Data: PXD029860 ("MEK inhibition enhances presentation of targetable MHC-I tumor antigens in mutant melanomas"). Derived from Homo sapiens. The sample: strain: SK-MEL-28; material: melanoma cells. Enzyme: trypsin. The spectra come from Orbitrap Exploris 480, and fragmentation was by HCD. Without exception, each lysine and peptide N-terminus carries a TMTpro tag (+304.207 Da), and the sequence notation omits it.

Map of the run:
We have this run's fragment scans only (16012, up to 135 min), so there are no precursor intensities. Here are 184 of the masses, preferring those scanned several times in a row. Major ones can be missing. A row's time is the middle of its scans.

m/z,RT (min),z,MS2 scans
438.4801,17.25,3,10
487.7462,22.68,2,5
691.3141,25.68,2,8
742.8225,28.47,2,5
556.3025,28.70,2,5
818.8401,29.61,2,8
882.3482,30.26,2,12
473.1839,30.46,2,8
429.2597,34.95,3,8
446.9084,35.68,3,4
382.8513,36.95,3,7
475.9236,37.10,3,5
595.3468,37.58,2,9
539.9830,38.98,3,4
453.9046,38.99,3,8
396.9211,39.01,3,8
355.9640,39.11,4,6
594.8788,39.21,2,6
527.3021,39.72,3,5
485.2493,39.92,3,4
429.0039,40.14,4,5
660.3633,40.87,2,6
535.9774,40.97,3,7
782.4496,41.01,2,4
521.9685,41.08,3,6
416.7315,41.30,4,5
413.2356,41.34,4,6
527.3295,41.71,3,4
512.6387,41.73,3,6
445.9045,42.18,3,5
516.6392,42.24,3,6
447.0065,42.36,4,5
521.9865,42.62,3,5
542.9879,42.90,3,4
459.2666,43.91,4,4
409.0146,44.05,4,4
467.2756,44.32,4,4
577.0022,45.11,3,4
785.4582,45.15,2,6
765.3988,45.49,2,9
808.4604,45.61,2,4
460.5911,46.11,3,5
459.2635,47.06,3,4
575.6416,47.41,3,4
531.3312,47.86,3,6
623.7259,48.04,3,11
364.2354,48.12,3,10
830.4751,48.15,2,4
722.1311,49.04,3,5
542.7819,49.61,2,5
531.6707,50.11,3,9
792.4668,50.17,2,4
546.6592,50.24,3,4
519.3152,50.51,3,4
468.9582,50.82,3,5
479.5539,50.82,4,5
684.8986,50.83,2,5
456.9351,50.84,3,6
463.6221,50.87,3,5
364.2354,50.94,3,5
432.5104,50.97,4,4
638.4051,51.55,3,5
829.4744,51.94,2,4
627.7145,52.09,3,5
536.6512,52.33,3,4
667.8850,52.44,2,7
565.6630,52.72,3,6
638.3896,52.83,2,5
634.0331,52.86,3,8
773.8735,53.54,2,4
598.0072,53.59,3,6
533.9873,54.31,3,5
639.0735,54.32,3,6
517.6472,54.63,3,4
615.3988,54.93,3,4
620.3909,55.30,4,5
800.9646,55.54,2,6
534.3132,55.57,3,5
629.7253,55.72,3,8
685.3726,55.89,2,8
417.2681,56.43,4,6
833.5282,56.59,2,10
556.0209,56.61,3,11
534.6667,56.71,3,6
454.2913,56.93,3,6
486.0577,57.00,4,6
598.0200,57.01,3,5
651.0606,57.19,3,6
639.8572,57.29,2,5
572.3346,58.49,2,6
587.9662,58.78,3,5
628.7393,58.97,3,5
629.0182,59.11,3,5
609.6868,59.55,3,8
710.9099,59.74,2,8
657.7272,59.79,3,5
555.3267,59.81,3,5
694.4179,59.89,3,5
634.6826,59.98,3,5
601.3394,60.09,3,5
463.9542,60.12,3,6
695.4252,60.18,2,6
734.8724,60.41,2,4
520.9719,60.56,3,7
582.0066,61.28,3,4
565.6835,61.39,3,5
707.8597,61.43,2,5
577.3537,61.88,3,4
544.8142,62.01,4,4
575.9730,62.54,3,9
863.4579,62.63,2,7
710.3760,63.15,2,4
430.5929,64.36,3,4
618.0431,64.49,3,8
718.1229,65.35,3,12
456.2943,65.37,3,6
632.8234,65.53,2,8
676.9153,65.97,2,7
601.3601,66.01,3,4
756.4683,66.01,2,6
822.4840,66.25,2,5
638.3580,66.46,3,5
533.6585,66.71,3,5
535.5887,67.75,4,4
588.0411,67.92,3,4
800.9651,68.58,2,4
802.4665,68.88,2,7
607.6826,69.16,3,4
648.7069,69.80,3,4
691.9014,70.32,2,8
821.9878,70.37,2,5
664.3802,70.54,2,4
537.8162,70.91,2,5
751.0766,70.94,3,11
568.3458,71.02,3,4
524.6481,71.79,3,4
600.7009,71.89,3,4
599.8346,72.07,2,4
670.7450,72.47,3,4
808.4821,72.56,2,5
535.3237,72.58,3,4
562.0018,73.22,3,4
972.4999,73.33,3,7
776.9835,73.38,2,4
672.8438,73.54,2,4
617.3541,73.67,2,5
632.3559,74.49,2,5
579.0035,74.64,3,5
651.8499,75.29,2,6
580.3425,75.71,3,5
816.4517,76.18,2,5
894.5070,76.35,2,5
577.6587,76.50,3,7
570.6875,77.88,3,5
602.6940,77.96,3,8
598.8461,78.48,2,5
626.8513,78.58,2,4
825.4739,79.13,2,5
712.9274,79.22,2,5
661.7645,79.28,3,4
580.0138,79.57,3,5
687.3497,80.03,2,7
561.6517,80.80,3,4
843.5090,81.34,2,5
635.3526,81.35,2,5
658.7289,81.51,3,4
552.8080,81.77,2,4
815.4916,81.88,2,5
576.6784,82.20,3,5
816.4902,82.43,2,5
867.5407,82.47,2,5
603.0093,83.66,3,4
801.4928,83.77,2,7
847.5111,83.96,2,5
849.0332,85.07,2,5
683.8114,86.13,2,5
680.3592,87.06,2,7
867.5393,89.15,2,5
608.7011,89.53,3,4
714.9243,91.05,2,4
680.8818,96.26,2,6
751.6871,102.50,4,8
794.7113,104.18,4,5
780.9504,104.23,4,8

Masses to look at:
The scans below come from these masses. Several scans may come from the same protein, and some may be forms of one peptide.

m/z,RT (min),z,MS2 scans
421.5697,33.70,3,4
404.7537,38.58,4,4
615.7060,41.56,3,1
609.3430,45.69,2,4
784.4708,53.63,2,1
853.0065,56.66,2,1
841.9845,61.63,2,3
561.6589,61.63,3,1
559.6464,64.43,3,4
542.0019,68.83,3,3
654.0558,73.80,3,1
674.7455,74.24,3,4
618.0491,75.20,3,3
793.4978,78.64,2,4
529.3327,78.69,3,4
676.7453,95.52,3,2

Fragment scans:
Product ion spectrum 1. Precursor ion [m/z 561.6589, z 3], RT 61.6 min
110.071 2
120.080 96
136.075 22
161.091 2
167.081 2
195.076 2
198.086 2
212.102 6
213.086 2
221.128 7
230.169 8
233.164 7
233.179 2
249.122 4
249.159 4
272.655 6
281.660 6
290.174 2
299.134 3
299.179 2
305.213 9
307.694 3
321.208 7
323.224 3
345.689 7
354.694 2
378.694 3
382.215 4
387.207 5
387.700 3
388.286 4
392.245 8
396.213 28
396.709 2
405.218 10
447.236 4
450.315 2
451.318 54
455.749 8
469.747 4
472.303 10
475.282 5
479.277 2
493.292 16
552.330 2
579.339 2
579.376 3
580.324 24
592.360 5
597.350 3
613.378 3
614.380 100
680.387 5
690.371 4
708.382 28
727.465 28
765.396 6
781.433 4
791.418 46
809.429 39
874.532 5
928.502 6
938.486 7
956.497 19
Interpreted peaks: [(451.318, "y1"), (614.380, "y2"), (307.694, "y2²⁺"), (727.465, "y3"), (874.532, "y4"), (392.245, "b1"), (493.292, "b2"), (580.324, "b3"), (708.382, "b4"), (809.429, "b5"), (956.497, "b6"), (597.350, "y2-NH3"), (299.179, "y2-NH3²⁺"), (475.282, "b2-H2O"), (690.371, "b4-H2O"), (791.418, "b5-H2O"), (938.486, "b6-H2O"), (680.387, "a4"), (781.433, "a5"), (928.502, "a6"), (221.128, "int(TF-CO)"), (249.122, "int(TF)"), (120.080, "immonium F"), (136.075, "immonium Y"), (305.213, "cleaved tag")]
What it could be:
1) STSQTFIYK 99%
Source protein: Lysine-specific histone demethylase 1A (KDM1A, O60341)

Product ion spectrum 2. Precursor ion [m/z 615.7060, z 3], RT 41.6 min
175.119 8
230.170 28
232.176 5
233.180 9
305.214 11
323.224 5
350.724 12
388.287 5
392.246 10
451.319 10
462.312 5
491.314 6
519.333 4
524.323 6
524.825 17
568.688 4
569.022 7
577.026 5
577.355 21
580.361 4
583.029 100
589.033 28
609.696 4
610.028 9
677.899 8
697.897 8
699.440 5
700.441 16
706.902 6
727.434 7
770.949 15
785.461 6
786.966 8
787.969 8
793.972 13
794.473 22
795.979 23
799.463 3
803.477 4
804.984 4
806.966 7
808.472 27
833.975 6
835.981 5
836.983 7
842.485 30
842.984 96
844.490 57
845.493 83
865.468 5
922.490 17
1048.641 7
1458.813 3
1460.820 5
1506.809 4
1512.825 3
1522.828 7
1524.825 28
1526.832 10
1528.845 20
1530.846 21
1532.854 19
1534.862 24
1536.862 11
Interpreted peaks: [(451.319, "y1"), (580.361, "y2"), (865.468, "y6"), (922.490, "y7"), (677.899, "y8²⁺"), (727.434, "y9²⁺"), (392.246, "b1"), (491.314, "b2"), (462.312, "b3²⁺"), (519.333, "b5²⁺"), (697.897, "b9²⁺"), (609.696, "precursor-H2O³⁺"), (610.028, "precursor-NH3³⁺"), (305.214, "cleaved tag")]
What it could be:
1) SVKGGGGNEK 90%
Source protein: Probable ATP-dependent RNA helicase DDX46 (DDX46, Q7L014)

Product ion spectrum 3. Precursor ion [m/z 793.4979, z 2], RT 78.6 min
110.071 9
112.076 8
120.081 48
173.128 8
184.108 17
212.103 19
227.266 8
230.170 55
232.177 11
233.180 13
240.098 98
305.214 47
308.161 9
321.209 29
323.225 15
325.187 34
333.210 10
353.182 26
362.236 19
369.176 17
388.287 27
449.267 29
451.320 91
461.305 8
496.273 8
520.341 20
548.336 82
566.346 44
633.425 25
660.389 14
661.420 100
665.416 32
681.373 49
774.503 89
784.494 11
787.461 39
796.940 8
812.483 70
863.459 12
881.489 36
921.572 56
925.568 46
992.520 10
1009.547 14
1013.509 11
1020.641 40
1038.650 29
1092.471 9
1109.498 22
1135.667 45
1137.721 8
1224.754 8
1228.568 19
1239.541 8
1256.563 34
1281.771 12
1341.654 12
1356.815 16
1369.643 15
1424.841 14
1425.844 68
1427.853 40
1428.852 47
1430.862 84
Interpreted peaks: [(451.320, "y1"), (566.346, "y2"), (665.416, "y3"), (812.483, "y4"), (925.568, "y5"), (1038.650, "y6"), (1137.721, "y7"), (1224.754, "y8"), (362.236, "b1"), (449.267, "b2"), (548.336, "b3"), (661.420, "b4"), (774.503, "b5"), (921.572, "b6"), (1020.641, "b7"), (1135.667, "b8"), (520.341, "a3"), (633.425, "a4"), (784.494, "precursor-H2O²⁺"), (120.081, "immonium F"), (305.214, "cleaved tag")]
What it could be:
1) GSVIIFVDK 99%
Source protein: Probable ATP-dependent RNA helicase DDX46 (DDX46, Q7L014)

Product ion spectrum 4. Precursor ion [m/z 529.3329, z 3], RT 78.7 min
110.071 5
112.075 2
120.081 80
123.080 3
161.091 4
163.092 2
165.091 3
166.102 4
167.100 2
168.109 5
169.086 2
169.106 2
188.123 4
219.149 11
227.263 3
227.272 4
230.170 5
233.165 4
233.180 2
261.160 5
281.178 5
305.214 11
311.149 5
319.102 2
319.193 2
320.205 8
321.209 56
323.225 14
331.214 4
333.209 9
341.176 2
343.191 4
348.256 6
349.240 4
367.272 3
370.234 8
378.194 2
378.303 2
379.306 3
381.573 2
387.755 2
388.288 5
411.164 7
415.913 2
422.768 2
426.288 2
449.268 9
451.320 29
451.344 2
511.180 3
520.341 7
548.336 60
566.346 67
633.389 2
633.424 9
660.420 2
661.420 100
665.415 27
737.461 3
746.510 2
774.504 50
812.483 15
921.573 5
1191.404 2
Same neutral mass as scan 3, in a different charge state and at about the same time. Recurring here: scan 3's b3, b4, b5, b6, y1, y2, y3 and y4.
Interpreted peaks: [(451.320, "y1"), (566.346, "y2"), (665.415, "y3"), (333.209, "y3²⁺"), (812.483, "y4"), (449.268, "b2"), (548.336, "b3"), (661.420, "b4"), (774.504, "b5"), (921.573, "b6"), (520.341, "a3"), (633.424, "a4"), (746.510, "a5"), (233.165, "int(IF-CO)"), (261.160, "int(IF)"), (120.081, "immonium F"), (305.214, "cleaved tag")]
What it could be:
1) GSVIIFVDK 99%
Source protein: Probable ATP-dependent RNA helicase DDX46 (DDX46, Q7L014)

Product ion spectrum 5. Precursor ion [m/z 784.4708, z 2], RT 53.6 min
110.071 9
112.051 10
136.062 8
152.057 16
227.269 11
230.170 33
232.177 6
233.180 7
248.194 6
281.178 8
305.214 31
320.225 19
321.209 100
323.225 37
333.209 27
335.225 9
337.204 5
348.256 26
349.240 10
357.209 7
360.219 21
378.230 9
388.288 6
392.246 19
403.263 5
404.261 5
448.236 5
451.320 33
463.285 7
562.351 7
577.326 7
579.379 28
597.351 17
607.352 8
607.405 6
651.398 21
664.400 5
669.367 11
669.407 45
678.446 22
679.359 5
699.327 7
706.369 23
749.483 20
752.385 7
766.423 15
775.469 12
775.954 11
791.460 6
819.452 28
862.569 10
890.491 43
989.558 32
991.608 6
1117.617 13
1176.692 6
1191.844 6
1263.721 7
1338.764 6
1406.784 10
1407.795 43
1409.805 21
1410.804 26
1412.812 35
Interpreted peaks: [(451.320, "y1"), (579.379, "y2"), (678.446, "y3"), (749.483, "y4"), (862.569, "y5"), (991.608, "y6"), (1176.692, "y8"), (392.246, "b1"), (463.285, "b2"), (577.326, "b3"), (706.369, "b4"), (819.452, "b5"), (890.491, "b6"), (989.558, "b7"), (1117.617, "b8"), (562.351, "y2-NH3"), (791.460, "a5"), (775.469, "precursor-H2O²⁺"), (775.954, "precursor-NH3²⁺"), (305.214, "cleaved tag")]
What it could be:
1) SANELAVQK 99%
Source protein: Probable ATP-dependent RNA helicase DDX46 (DDX46, Q7L014)

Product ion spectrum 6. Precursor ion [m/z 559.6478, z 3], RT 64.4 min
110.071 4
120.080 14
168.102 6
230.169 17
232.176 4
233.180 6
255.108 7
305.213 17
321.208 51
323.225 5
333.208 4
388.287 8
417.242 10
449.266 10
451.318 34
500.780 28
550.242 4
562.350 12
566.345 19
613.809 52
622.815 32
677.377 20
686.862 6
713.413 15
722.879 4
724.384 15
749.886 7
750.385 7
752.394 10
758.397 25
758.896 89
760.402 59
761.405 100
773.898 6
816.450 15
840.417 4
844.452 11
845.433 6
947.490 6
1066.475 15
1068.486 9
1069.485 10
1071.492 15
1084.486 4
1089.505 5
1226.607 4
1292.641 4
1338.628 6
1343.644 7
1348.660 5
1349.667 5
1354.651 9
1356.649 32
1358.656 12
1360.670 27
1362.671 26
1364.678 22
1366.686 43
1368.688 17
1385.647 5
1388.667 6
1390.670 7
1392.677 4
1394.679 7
Interpreted peaks: [(451.318, "y1"), (566.345, "y2"), (713.413, "y3"), (844.452, "y4"), (500.780, "y5²⁺"), (449.266, "b2"), (562.350, "b3"), (677.377, "b4"), (417.242, "b5²⁺"), (1226.607, "b8"), (613.809, "b8²⁺"), (816.450, "b5-NH3"), (947.490, "b6-NH3"), (550.242, "int(DRMF)"), (120.080, "immonium F"), (305.213, "cleaved tag")]
What it could be:
1) GSIDRMFDK 99%
Source protein: AP-3 complex subunit delta-1 (AP3D1, O14617)

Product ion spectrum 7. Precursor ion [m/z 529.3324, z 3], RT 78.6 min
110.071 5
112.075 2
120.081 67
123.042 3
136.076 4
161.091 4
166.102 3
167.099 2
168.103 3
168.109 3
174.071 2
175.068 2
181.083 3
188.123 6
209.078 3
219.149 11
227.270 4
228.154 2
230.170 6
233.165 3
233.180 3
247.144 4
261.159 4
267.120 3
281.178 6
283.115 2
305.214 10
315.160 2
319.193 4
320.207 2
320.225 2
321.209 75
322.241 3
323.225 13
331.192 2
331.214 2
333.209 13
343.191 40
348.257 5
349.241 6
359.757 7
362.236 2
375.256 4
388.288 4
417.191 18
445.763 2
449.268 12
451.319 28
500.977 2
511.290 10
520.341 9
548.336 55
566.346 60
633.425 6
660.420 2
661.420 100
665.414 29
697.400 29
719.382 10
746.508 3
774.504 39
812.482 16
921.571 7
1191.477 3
Same precursor as scan 4 and at about the same time. Shared peaks include that scan's b4, b5, b6, y1, y2, y3, y3²⁺ and y4.
Interpreted peaks: [(451.319, "y1"), (566.346, "y2"), (665.414, "y3"), (333.209, "y3²⁺"), (812.482, "y4"), (362.236, "b1"), (449.268, "b2"), (548.336, "b3"), (661.420, "b4"), (774.504, "b5"), (921.571, "b6"), (520.341, "a3"), (633.425, "a4"), (746.508, "a5"), (219.149, "int(FV-CO)"), (233.165, "int(IF-CO)"), (247.144, "int(FV)"), (261.159, "int(IF)"), (120.081, "immonium F"), (305.214, "cleaved tag")]
What it could be:
1) GSVIIFVDK 99%
Source protein: Probable ATP-dependent RNA helicase DDX46 (DDX46, Q7L014)

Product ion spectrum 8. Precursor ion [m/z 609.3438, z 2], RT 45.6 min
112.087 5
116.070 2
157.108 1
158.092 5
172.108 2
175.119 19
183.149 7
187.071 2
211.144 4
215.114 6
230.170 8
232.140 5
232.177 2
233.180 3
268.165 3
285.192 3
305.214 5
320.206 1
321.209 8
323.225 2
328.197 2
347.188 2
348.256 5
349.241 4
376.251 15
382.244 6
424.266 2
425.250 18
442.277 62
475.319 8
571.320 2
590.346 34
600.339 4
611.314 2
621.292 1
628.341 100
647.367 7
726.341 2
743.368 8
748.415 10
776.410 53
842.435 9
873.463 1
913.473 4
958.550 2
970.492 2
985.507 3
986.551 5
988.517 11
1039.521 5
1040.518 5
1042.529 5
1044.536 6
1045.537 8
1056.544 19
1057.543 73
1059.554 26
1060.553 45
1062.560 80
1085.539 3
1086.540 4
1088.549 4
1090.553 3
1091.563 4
Interpreted peaks: [(175.119, "y1"), (232.140, "y2"), (442.277, "y4"), (571.320, "y5"), (628.341, "y6"), (743.368, "y7"), (842.435, "y8"), (376.251, "b1"), (475.319, "b2"), (590.346, "b3"), (647.367, "b4"), (776.410, "b5"), (873.463, "b6"), (986.551, "b7"), (157.108, "y1-H2O"), (158.092, "y1-NH3"), (215.114, "y2-NH3"), (328.197, "y3-NH3"), (424.266, "y4-H2O"), (425.250, "y4-NH3"), (611.314, "y6-NH3"), (726.341, "y7-NH3"), (348.256, "a1"), (748.415, "a5"), (958.550, "a7"), (600.339, "precursor-H2O²⁺"), (183.149, "int(PL-CO)"), (187.071, "int(GE)"), (211.144, "int(PL)"), (268.165, "int(PLG)"), (112.087, "immonium R-NH3"), (305.214, "cleaved tag")]
What it could be:
1) AVDGEPLGR 99%
Source protein: Peptidyl-prolyl cis-trans isomerase A (PPIA, P62937)

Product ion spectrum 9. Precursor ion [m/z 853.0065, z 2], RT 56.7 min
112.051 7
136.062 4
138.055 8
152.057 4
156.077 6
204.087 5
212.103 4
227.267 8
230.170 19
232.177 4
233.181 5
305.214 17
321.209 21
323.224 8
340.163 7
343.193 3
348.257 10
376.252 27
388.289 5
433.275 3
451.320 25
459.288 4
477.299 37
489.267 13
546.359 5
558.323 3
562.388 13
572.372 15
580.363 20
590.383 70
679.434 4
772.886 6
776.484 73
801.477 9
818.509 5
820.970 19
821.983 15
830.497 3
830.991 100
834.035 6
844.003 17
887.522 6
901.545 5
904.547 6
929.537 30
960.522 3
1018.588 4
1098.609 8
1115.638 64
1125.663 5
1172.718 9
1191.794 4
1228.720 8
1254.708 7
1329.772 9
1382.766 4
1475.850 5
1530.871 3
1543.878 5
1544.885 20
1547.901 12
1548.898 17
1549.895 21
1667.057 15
Interpreted peaks: [(451.320, "y1"), (580.363, "y2"), (679.434, "y3"), (776.484, "y4"), (904.547, "y5"), (1018.588, "y6"), (1115.638, "y7"), (558.323, "y7²⁺"), (1228.720, "y8"), (1329.772, "y9"), (376.252, "b1"), (477.299, "b2"), (590.383, "b3"), (801.477, "b5"), (929.537, "b6"), (1125.663, "b8"), (1254.708, "b9"), (887.522, "y5-NH3"), (1098.609, "y7-NH3"), (459.288, "b2-H2O"), (572.372, "b3-H2O"), (348.257, "a1"), (562.388, "a3"), (901.545, "a6"), (844.003, "precursor-H2O²⁺"), (212.103, "int(PN)"), (340.163, "int(PNQ)"), (305.214, "cleaved tag")]
What it could be:
1) ATLPNQPVEK 99%
Source protein: Fanconi anemia group I protein (FANCI, Q9NVI1)

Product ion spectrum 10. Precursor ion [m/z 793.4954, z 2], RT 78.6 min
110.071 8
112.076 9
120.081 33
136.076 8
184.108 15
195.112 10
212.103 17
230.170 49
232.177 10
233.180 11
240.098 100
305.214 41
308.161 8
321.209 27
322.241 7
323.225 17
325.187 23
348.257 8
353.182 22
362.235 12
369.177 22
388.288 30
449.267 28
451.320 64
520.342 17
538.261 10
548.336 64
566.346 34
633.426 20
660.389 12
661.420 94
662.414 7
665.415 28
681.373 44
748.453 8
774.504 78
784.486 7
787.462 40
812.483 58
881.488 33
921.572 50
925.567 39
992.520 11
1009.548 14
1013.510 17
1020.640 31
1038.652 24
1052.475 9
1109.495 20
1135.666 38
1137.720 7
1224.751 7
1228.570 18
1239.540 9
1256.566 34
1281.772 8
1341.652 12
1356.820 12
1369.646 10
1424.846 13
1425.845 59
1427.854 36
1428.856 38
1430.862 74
The same neutral mass as scan 4, at another charge and at about the same time. The peaks in common include scan 4's b3, b4, b5, b6, y1, y2, y3 and y4.
Interpreted peaks: [(451.320, "y1"), (566.346, "y2"), (665.415, "y3"), (812.483, "y4"), (925.567, "y5"), (1038.652, "y6"), (1137.720, "y7"), (1224.751, "y8"), (362.235, "b1"), (449.267, "b2"), (548.336, "b3"), (661.420, "b4"), (774.504, "b5"), (921.572, "b6"), (1020.640, "b7"), (1135.666, "b8"), (520.342, "a3"), (633.426, "a4"), (784.486, "precursor-H2O²⁺"), (120.081, "immonium F"), (305.214, "cleaved tag")]
What it could be:
1) GSVIIFVDK 99%
Source protein: Probable ATP-dependent RNA helicase DDX46 (DDX46, Q7L014)

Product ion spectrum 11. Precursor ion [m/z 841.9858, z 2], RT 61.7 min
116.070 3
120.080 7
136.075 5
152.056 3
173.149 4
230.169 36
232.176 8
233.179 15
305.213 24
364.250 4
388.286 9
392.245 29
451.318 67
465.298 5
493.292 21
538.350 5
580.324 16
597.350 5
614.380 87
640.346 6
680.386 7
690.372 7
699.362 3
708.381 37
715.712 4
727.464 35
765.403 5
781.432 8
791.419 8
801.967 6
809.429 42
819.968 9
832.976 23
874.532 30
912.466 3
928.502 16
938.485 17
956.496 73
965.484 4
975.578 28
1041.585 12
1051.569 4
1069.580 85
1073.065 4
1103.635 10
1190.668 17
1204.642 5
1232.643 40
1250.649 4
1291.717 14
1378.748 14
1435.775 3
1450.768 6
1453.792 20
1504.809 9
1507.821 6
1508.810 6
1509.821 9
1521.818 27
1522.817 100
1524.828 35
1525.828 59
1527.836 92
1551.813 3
Same neutral mass as scan 1, in a different charge state and at about the same time. Shared peaks include scan 1's b3, b4, b5, b6, y1, y2, y3 and y4.
Interpreted peaks: [(451.318, "y1"), (614.380, "y2"), (727.464, "y3"), (874.532, "y4"), (975.578, "y5"), (1103.635, "y6"), (1190.668, "y7"), (1291.717, "y8"), (392.245, "b1"), (493.292, "b2"), (580.324, "b3"), (708.381, "b4"), (809.429, "b5"), (956.496, "b6"), (1069.580, "b7"), (1232.643, "b8"), (597.350, "y2-NH3"), (690.372, "b4-H2O"), (791.419, "b5-H2O"), (938.485, "b6-H2O"), (1051.569, "b7-H2O"), (364.250, "a1"), (465.298, "a2"), (680.386, "a4"), (781.432, "a5"), (928.502, "a6"), (1041.585, "a7"), (1204.642, "a8"), (832.976, "precursor-H2O²⁺"), (120.080, "immonium F"), (136.075, "immonium Y"), (305.213, "cleaved tag")]
What it could be:
1) STSQTFIYK 99%
Source protein: Lysine-specific histone demethylase 1A (KDM1A, O60341)

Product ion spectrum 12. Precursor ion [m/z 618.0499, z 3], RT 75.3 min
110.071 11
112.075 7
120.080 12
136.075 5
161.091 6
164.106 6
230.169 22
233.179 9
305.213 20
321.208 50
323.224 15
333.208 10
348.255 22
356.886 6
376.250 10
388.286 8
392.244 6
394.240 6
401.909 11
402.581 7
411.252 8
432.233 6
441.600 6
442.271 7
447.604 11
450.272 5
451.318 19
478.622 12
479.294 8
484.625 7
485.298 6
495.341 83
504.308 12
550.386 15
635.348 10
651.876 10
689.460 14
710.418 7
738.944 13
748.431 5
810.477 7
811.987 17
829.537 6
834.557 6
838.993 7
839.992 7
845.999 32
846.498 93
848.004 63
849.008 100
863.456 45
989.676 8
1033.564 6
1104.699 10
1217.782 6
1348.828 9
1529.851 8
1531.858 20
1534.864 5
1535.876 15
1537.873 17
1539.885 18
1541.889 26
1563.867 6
Interpreted peaks: [(451.318, "y1"), (550.386, "y2"), (989.676, "y6"), (495.341, "y6²⁺"), (1104.699, "y7"), (1217.782, "y8"), (1348.828, "y9"), (738.944, "y10²⁺"), (376.250, "b1"), (504.308, "b2"), (635.348, "b3"), (748.431, "b4"), (863.456, "b5"), (1033.564, "b7"), (651.876, "b9²⁺"), (689.460, "y3-NH3"), (348.255, "a1"), (305.213, "cleaved tag")]
What it could be:
1) AQMLDVAIRVK 99%
Source protein: AP-3 complex subunit delta-1 (AP3D1, O14617)

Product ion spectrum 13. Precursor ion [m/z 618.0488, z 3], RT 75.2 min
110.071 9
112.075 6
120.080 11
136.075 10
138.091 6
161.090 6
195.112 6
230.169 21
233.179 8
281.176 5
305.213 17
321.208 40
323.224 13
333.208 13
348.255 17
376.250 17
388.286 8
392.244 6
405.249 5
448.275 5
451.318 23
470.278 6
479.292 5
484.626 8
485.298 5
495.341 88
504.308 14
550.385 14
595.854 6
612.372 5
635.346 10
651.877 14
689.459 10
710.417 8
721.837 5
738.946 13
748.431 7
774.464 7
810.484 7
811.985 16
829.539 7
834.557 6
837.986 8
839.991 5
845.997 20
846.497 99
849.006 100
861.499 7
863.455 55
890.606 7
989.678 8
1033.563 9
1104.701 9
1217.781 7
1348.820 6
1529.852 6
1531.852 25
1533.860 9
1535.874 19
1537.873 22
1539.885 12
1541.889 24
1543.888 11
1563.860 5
Same precursor as scan 12 and at about the same time. The peaks in common include that scan's y1, y2, y6, y6²⁺, y7, y8, y9 and y10²⁺.
Interpreted peaks: [(451.318, "y1"), (550.385, "y2"), (890.606, "y5"), (989.678, "y6"), (495.341, "y6²⁺"), (1104.701, "y7"), (1217.781, "y8"), (1348.820, "y9"), (738.946, "y10²⁺"), (376.250, "b1"), (504.308, "b2"), (635.346, "b3"), (748.431, "b4"), (863.455, "b5"), (1033.563, "b7"), (651.877, "b9²⁺"), (689.459, "y3-NH3"), (348.255, "a1"), (612.372, "precursor-NH3³⁺"), (305.213, "cleaved tag")]
What it could be:
1) AQMLDVAIRVK 99%
Source protein: AP-3 complex subunit delta-1 (AP3D1, O14617)

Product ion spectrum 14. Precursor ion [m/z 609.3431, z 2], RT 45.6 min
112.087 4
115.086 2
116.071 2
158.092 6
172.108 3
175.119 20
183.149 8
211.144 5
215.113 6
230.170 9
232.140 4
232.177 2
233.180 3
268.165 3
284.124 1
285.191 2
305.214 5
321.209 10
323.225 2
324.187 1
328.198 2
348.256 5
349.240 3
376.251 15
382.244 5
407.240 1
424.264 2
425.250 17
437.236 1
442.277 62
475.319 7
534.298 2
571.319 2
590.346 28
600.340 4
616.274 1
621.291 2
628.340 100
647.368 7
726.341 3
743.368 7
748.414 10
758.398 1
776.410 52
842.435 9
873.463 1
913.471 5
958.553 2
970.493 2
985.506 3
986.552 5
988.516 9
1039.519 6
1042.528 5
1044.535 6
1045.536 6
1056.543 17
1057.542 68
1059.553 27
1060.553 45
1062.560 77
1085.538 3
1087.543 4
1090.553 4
Same precursor as scan 8 and at about the same time. Recurring here: that scan's b7, y1, y2, y4, y5, y6, y7 and y8.
Interpreted peaks: [(175.119, "y1"), (232.140, "y2"), (442.277, "y4"), (571.319, "y5"), (628.340, "y6"), (743.368, "y7"), (842.435, "y8"), (376.251, "b1"), (475.319, "b2"), (590.346, "b3"), (647.368, "b4"), (776.410, "b5"), (873.463, "b6"), (986.552, "b7"), (158.092, "y1-NH3"), (215.113, "y2-NH3"), (328.198, "y3-NH3"), (424.264, "y4-H2O"), (425.250, "y4-NH3"), (726.341, "y7-NH3"), (758.398, "b5-H2O"), (348.256, "a1"), (748.414, "a5"), (958.553, "a7"), (600.340, "precursor-H2O²⁺"), (183.149, "int(PL-CO)"), (211.144, "int(PL)"), (268.165, "int(PLG)"), (284.124, "int(GEP)"), (112.087, "immonium R-NH3"), (305.214, "cleaved tag")]
What it could be:
1) AVDGEPLGR 99%
Source protein: Peptidyl-prolyl cis-trans isomerase A (PPIA, P62937)

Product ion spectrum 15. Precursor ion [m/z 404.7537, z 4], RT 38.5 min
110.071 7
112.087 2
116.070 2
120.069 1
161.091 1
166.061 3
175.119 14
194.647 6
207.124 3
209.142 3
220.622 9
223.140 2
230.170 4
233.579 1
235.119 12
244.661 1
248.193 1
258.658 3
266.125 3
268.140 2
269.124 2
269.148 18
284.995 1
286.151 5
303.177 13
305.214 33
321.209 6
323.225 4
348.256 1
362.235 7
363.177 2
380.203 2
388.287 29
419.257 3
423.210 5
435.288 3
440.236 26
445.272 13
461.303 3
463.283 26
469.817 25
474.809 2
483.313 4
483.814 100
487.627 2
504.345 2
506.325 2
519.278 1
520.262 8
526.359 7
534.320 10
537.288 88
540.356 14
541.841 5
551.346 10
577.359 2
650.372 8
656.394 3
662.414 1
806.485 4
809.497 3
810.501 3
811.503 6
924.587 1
Interpreted peaks: [(175.119, "y1"), (303.177, "y2"), (440.236, "y3"), (220.622, "y3²⁺"), (537.288, "y4"), (269.148, "y4²⁺"), (650.372, "y5"), (541.841, "y6²⁺"), (577.359, "y7²⁺"), (362.235, "b1"), (463.283, "b2"), (534.320, "b3"), (483.814, "b4²⁺"), (540.356, "b5²⁺"), (286.151, "y2-NH3"), (423.210, "y3-NH3"), (519.278, "y4-H2O"), (520.262, "y4-NH3"), (445.272, "b2-H2O"), (474.809, "b4-H2O²⁺"), (435.288, "a2"), (506.325, "a3"), (207.124, "int(PH-CO)"), (235.119, "int(PH)"), (266.125, "int(HQ)"), (363.177, "int(PHQ)"), (504.345, "int(AK)"), (110.071, "immonium H"), (112.087, "immonium R-NH3"), (305.214, "cleaved tag")]
What it could be:
1) GTAKLPHQR 99%
Source protein: Inositol-tetrakisphosphate 1-kinase (ITPK1, Q13572)

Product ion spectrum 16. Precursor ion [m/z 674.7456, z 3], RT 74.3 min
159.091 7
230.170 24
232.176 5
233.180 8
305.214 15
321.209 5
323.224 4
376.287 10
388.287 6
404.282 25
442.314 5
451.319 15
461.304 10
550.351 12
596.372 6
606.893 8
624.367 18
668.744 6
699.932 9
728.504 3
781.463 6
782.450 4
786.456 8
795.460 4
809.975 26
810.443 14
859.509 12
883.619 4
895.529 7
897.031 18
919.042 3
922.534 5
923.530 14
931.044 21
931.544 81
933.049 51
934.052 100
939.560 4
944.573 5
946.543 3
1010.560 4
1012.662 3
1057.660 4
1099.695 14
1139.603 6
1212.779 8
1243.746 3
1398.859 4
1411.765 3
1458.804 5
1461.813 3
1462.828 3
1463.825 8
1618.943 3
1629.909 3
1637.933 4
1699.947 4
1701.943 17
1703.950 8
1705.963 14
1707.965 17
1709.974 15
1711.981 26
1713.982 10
Interpreted peaks: [(451.319, "y1"), (883.619, "y2"), (442.314, "y2²⁺"), (1012.662, "y3"), (1099.695, "y4"), (550.351, "y4²⁺"), (1212.779, "y5"), (606.893, "y5²⁺"), (1398.859, "y6"), (699.932, "y6²⁺"), (781.463, "y7²⁺"), (1618.943, "y8"), (809.975, "y8²⁺"), (404.282, "b1"), (461.304, "b2"), (624.367, "b3"), (810.443, "b4"), (923.530, "b5"), (1010.560, "b6"), (1139.603, "b7"), (786.456, "b8²⁺"), (376.287, "a1"), (596.372, "a3"), (782.450, "a4"), (895.529, "a5"), (668.744, "precursor-H2O³⁺"), (159.091, "immonium W"), (305.214, "cleaved tag")]
What it could be:
1) VGYWLSEKK 99%
Source protein: Inositol-tetrakisphosphate 1-kinase (ITPK1, Q13572)

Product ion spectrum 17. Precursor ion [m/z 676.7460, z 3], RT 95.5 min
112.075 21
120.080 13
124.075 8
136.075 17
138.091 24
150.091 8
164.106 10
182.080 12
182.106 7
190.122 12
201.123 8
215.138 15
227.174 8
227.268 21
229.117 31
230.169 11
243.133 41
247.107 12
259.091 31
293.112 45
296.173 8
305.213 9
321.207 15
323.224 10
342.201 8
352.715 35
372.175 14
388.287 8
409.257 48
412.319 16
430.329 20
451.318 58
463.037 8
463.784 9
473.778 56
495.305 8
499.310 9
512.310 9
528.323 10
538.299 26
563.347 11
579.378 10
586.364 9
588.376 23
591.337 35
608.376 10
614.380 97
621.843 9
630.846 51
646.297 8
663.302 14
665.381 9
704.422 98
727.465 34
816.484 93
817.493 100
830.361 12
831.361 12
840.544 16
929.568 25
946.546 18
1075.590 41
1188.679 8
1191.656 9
Interpreted peaks: [(451.318, "y1"), (614.380, "y2"), (727.465, "y3"), (840.544, "y4"), (591.337, "b3"), (704.422, "b4"), (946.546, "b6"), (1075.590, "b7"), (1188.679, "b8"), (563.347, "a3"), (372.175, "int(IEE)"), (136.075, "immonium Y"), (305.213, "cleaved tag")]
What it could be:
1) SQALIEELLLYK 99%
Source protein: Regulation of nuclear pre-mRNA domain-containing protein 2 (RPRD2, Q5VT52)

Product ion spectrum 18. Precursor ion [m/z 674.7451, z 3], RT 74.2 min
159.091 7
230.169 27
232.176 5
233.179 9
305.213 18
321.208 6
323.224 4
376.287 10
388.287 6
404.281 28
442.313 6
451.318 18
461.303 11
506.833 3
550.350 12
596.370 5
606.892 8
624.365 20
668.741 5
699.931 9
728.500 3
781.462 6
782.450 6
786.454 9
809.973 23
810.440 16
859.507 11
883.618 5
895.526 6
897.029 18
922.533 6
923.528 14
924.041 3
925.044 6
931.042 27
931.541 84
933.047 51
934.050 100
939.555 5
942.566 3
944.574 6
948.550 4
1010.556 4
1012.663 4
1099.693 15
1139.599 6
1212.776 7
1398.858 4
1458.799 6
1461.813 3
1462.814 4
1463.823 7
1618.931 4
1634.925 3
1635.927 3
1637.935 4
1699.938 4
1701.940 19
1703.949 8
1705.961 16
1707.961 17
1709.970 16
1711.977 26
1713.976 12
Same precursor as scan 16 and at about the same time. Recurring here: that scan's y4²⁺, y5, y5²⁺, y6, y6²⁺, y7²⁺, y8 and y8²⁺.
Interpreted peaks: [(451.318, "y1"), (883.618, "y2"), (442.313, "y2²⁺"), (1012.663, "y3"), (506.833, "y3²⁺"), (1099.693, "y4"), (550.350, "y4²⁺"), (1212.776, "y5"), (606.892, "y5²⁺"), (1398.858, "y6"), (699.931, "y6²⁺"), (781.462, "y7²⁺"), (1618.931, "y8"), (809.973, "y8²⁺"), (404.281, "b1"), (461.303, "b2"), (624.365, "b3"), (810.440, "b4"), (923.528, "b5"), (1010.556, "b6"), (1139.599, "b7"), (786.454, "b8²⁺"), (376.287, "a1"), (596.370, "a3"), (782.450, "a4"), (668.741, "precursor-H2O³⁺"), (159.091, "immonium W"), (305.213, "cleaved tag")]
What it could be:
1) VGYWLSEKK 99%
Source protein: Inositol-tetrakisphosphate 1-kinase (ITPK1, Q13572)

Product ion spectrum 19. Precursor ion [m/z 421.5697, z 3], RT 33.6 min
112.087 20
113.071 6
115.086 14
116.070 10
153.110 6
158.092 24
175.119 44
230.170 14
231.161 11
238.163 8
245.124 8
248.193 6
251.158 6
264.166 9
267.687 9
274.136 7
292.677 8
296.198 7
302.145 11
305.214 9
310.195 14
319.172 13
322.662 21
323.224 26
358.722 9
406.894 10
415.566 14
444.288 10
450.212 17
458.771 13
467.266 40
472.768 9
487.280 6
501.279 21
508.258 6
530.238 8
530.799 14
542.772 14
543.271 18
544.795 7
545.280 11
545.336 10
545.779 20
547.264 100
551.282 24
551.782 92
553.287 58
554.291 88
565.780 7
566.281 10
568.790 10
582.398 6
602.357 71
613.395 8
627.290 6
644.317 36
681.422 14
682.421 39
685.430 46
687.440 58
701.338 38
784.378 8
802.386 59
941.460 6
Interpreted peaks: [(175.119, "y1"), (319.172, "y3"), (450.212, "y4"), (547.264, "y5"), (274.136, "y5²⁺"), (644.317, "y6"), (322.662, "y6²⁺"), (701.338, "y7"), (802.386, "y8"), (231.161, "b1²⁺"), (310.195, "b3²⁺"), (358.722, "b4²⁺"), (472.768, "b6²⁺"), (501.279, "b7²⁺"), (544.795, "b8²⁺"), (158.092, "y1-NH3"), (245.124, "y2-NH3"), (302.145, "y3-NH3"), (530.238, "y5-NH3"), (627.290, "y6-NH3"), (784.378, "y8-H2O"), (545.336, "b2-NH3"), (602.357, "b3-NH3"), (415.566, "precursor-H2O³⁺"), (112.087, "immonium R-NH3"), (305.214, "cleaved tag")]
What it could be:
1) RTGPPMGSR 99%
Source protein: Eukaryotic translation initiation factor 4H (EIF4H, Q15056)

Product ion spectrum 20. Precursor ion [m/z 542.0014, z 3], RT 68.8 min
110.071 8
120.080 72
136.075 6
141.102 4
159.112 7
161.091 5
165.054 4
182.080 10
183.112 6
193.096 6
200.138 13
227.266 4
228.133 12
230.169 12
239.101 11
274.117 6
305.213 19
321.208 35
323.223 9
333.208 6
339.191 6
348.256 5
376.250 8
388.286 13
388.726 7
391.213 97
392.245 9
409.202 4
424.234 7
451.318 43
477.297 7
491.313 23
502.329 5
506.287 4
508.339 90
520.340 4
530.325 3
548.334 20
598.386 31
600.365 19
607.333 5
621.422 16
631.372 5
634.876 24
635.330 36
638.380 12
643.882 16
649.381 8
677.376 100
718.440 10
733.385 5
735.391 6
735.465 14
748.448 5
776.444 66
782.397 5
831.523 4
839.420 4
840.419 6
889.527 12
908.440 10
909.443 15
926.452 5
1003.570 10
Interpreted peaks: [(451.318, "y1"), (508.339, "y2"), (621.422, "y3"), (735.465, "y4"), (376.250, "b1"), (477.297, "b2"), (548.334, "b3"), (677.376, "b4"), (776.444, "b5"), (889.527, "b6"), (1003.570, "b7"), (491.313, "y2-NH3"), (718.440, "y4-NH3"), (831.523, "y5-NH3"), (530.325, "b3-H2O"), (348.256, "a1"), (520.340, "a3"), (649.381, "a4"), (748.448, "a5"), (200.138, "int(LN-CO)"), (228.133, "int(LN)"), (305.213, "cleaved tag")]
What it could be:
1) ATAEVLNIGK 99%
Source protein: Bifunctional phosphoribosylaminoimidazole carboxylase/phosphoribosylaminoimidazole succinocarboxamide synthetase (PAICS, P22234)

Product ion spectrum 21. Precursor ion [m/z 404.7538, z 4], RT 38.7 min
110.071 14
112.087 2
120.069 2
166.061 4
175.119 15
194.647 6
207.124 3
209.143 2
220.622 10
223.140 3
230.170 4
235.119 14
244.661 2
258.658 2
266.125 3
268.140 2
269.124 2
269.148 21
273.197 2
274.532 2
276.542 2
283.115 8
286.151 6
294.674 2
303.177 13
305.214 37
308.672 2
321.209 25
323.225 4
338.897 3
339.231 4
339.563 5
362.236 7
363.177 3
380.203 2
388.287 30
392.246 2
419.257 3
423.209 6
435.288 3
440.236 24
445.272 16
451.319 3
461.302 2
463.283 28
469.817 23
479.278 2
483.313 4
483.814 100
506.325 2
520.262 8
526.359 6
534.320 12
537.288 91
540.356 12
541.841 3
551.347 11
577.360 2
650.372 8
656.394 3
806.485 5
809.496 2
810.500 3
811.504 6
Same precursor as scan 15 and at about the same time. Shared peaks include that scan's y2, y3, y3²⁺, y4, y4²⁺, y5, y6²⁺ and y7²⁺.
Interpreted peaks: [(175.119, "y1"), (303.177, "y2"), (440.236, "y3"), (220.622, "y3²⁺"), (537.288, "y4"), (269.148, "y4²⁺"), (650.372, "y5"), (541.841, "y6²⁺"), (577.360, "y7²⁺"), (362.236, "b1"), (463.283, "b2"), (534.320, "b3"), (483.814, "b4²⁺"), (540.356, "b5²⁺"), (286.151, "y2-NH3"), (423.209, "y3-NH3"), (520.262, "y4-NH3"), (445.272, "b2-H2O"), (435.288, "a2"), (506.325, "a3"), (207.124, "int(PH-CO)"), (235.119, "int(PH)"), (266.125, "int(HQ)"), (363.177, "int(PHQ)"), (110.071, "immonium H"), (112.087, "immonium R-NH3"), (305.214, "cleaved tag")]
What it could be:
1) GTAKLPHQR 99%
Source protein: Inositol-tetrakisphosphate 1-kinase (ITPK1, Q13572)

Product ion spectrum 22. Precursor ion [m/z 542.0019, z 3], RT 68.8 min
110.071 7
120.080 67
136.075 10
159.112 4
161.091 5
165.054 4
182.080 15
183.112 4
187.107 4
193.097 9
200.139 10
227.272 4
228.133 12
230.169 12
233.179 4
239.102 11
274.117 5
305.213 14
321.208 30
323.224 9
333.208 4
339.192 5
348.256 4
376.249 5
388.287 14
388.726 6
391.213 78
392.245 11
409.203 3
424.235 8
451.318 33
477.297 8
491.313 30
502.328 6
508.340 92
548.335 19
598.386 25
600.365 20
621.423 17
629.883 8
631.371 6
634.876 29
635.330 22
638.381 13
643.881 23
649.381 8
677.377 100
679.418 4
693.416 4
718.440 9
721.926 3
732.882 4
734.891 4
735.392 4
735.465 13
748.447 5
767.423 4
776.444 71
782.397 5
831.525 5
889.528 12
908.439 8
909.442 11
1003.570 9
The same precursor as scan 20 and at about the same time. Shared peaks include that scan's b4, b5, b6, b7, y1, y2, y3 and y4.
Interpreted peaks: [(451.318, "y1"), (508.340, "y2"), (621.423, "y3"), (735.465, "y4"), (376.249, "b1"), (477.297, "b2"), (548.335, "b3"), (677.377, "b4"), (776.444, "b5"), (889.528, "b6"), (1003.570, "b7"), (491.313, "y2-NH3"), (718.440, "y4-NH3"), (831.525, "y5-NH3"), (348.256, "a1"), (649.381, "a4"), (748.447, "a5"), (200.139, "int(LN-CO)"), (228.133, "int(LN)"), (305.213, "cleaved tag")]
What it could be:
1) ATAEVLNIGK 99%
Source protein: Bifunctional phosphoribosylaminoimidazole carboxylase/phosphoribosylaminoimidazole succinocarboxamide synthetase (PAICS, P22234)

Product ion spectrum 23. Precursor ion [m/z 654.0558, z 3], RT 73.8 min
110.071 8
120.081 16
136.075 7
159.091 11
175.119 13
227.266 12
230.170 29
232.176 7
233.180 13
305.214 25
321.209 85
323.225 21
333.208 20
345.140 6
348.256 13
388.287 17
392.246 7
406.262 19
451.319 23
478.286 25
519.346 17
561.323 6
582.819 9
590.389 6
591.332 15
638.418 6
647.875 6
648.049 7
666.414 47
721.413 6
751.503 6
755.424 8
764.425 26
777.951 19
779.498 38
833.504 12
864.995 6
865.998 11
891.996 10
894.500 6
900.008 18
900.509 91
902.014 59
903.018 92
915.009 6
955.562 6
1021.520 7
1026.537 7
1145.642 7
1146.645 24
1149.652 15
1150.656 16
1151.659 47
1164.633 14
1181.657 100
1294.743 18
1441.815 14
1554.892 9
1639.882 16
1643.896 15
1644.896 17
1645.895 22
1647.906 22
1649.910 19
Interpreted peaks: [(451.319, "y1"), (955.562, "y5"), (478.286, "y5²⁺"), (1181.657, "y7"), (591.332, "y7²⁺"), (1294.743, "y8"), (647.875, "y8²⁺"), (1441.815, "y9"), (721.413, "y9²⁺"), (1554.892, "y10"), (777.951, "y10²⁺"), (406.262, "b1"), (519.346, "b2"), (666.414, "b3"), (779.498, "b4"), (755.424, "b10²⁺"), (590.389, "y2-NH3"), (1164.633, "y7-NH3"), (582.819, "y7-NH3²⁺"), (638.418, "a3"), (751.503, "a4"), (648.049, "precursor-H2O³⁺"), (120.081, "immonium F"), (305.214, "cleaved tag")]
What it could be:
1) TLFIPENSFRK 99%
Source protein: Histone-lysine N-methyltransferase ASH1L (ASH1L, Q9NR48)

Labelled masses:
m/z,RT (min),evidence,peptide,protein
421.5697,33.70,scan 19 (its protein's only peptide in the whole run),RTGPPMGSR,EIF4H (rests on one peptide)
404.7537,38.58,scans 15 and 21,GTAKLPHQR,ITPK1
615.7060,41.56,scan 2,SVKGGGGNEK,DDX46
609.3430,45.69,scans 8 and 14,AVDGEPLGR,PPIA
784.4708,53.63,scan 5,SANELAVQK,DDX46
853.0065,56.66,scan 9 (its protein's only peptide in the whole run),ATLPNQPVEK,FANCI (rests on one peptide)
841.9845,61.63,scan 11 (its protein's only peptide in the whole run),STSQTFIYK,KDM1A (rests on one peptide)
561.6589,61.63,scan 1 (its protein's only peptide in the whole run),STSQTFIYK,KDM1A (rests on one peptide)
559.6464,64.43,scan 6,GSIDRMFDK,AP3D1
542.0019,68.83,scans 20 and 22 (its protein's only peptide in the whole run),ATAEVLNIGK,PAICS (rests on one peptide)
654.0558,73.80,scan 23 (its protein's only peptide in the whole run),TLFIPENSFRK,ASH1L (rests on one peptide)
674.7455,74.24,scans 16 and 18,VGYWLSEKK,ITPK1
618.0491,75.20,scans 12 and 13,AQMLDVAIRVK,AP3D1
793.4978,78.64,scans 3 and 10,GSVIIFVDK,DDX46
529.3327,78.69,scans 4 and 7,GSVIIFVDK,DDX46
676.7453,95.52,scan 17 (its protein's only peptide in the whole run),SQALIEELLLYK,RPRD2 (rests on one peptide)

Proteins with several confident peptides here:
- Scans 2, 3, 4, 5, 7 and 10: 3 peptides of Probable ATP-dependent RNA helicase DDX46 (DDX46, Q7L014). These scans cover residues 246-255, 620-628 and 992-1000 of its 1031 residues.
- Scans 6, 12 and 13: 2 peptides of AP-3 complex subunit delta-1 (AP3D1, O14617). These scans cover residues 8-16 and 439-449 of its 1153 residues.
- Scans 15, 16, 18 and 21: 2 peptides of Inositol-tetrakisphosphate 1-kinase (ITPK1, Q13572). These scans cover residues 10-18 and 380-388 of its 414 residues.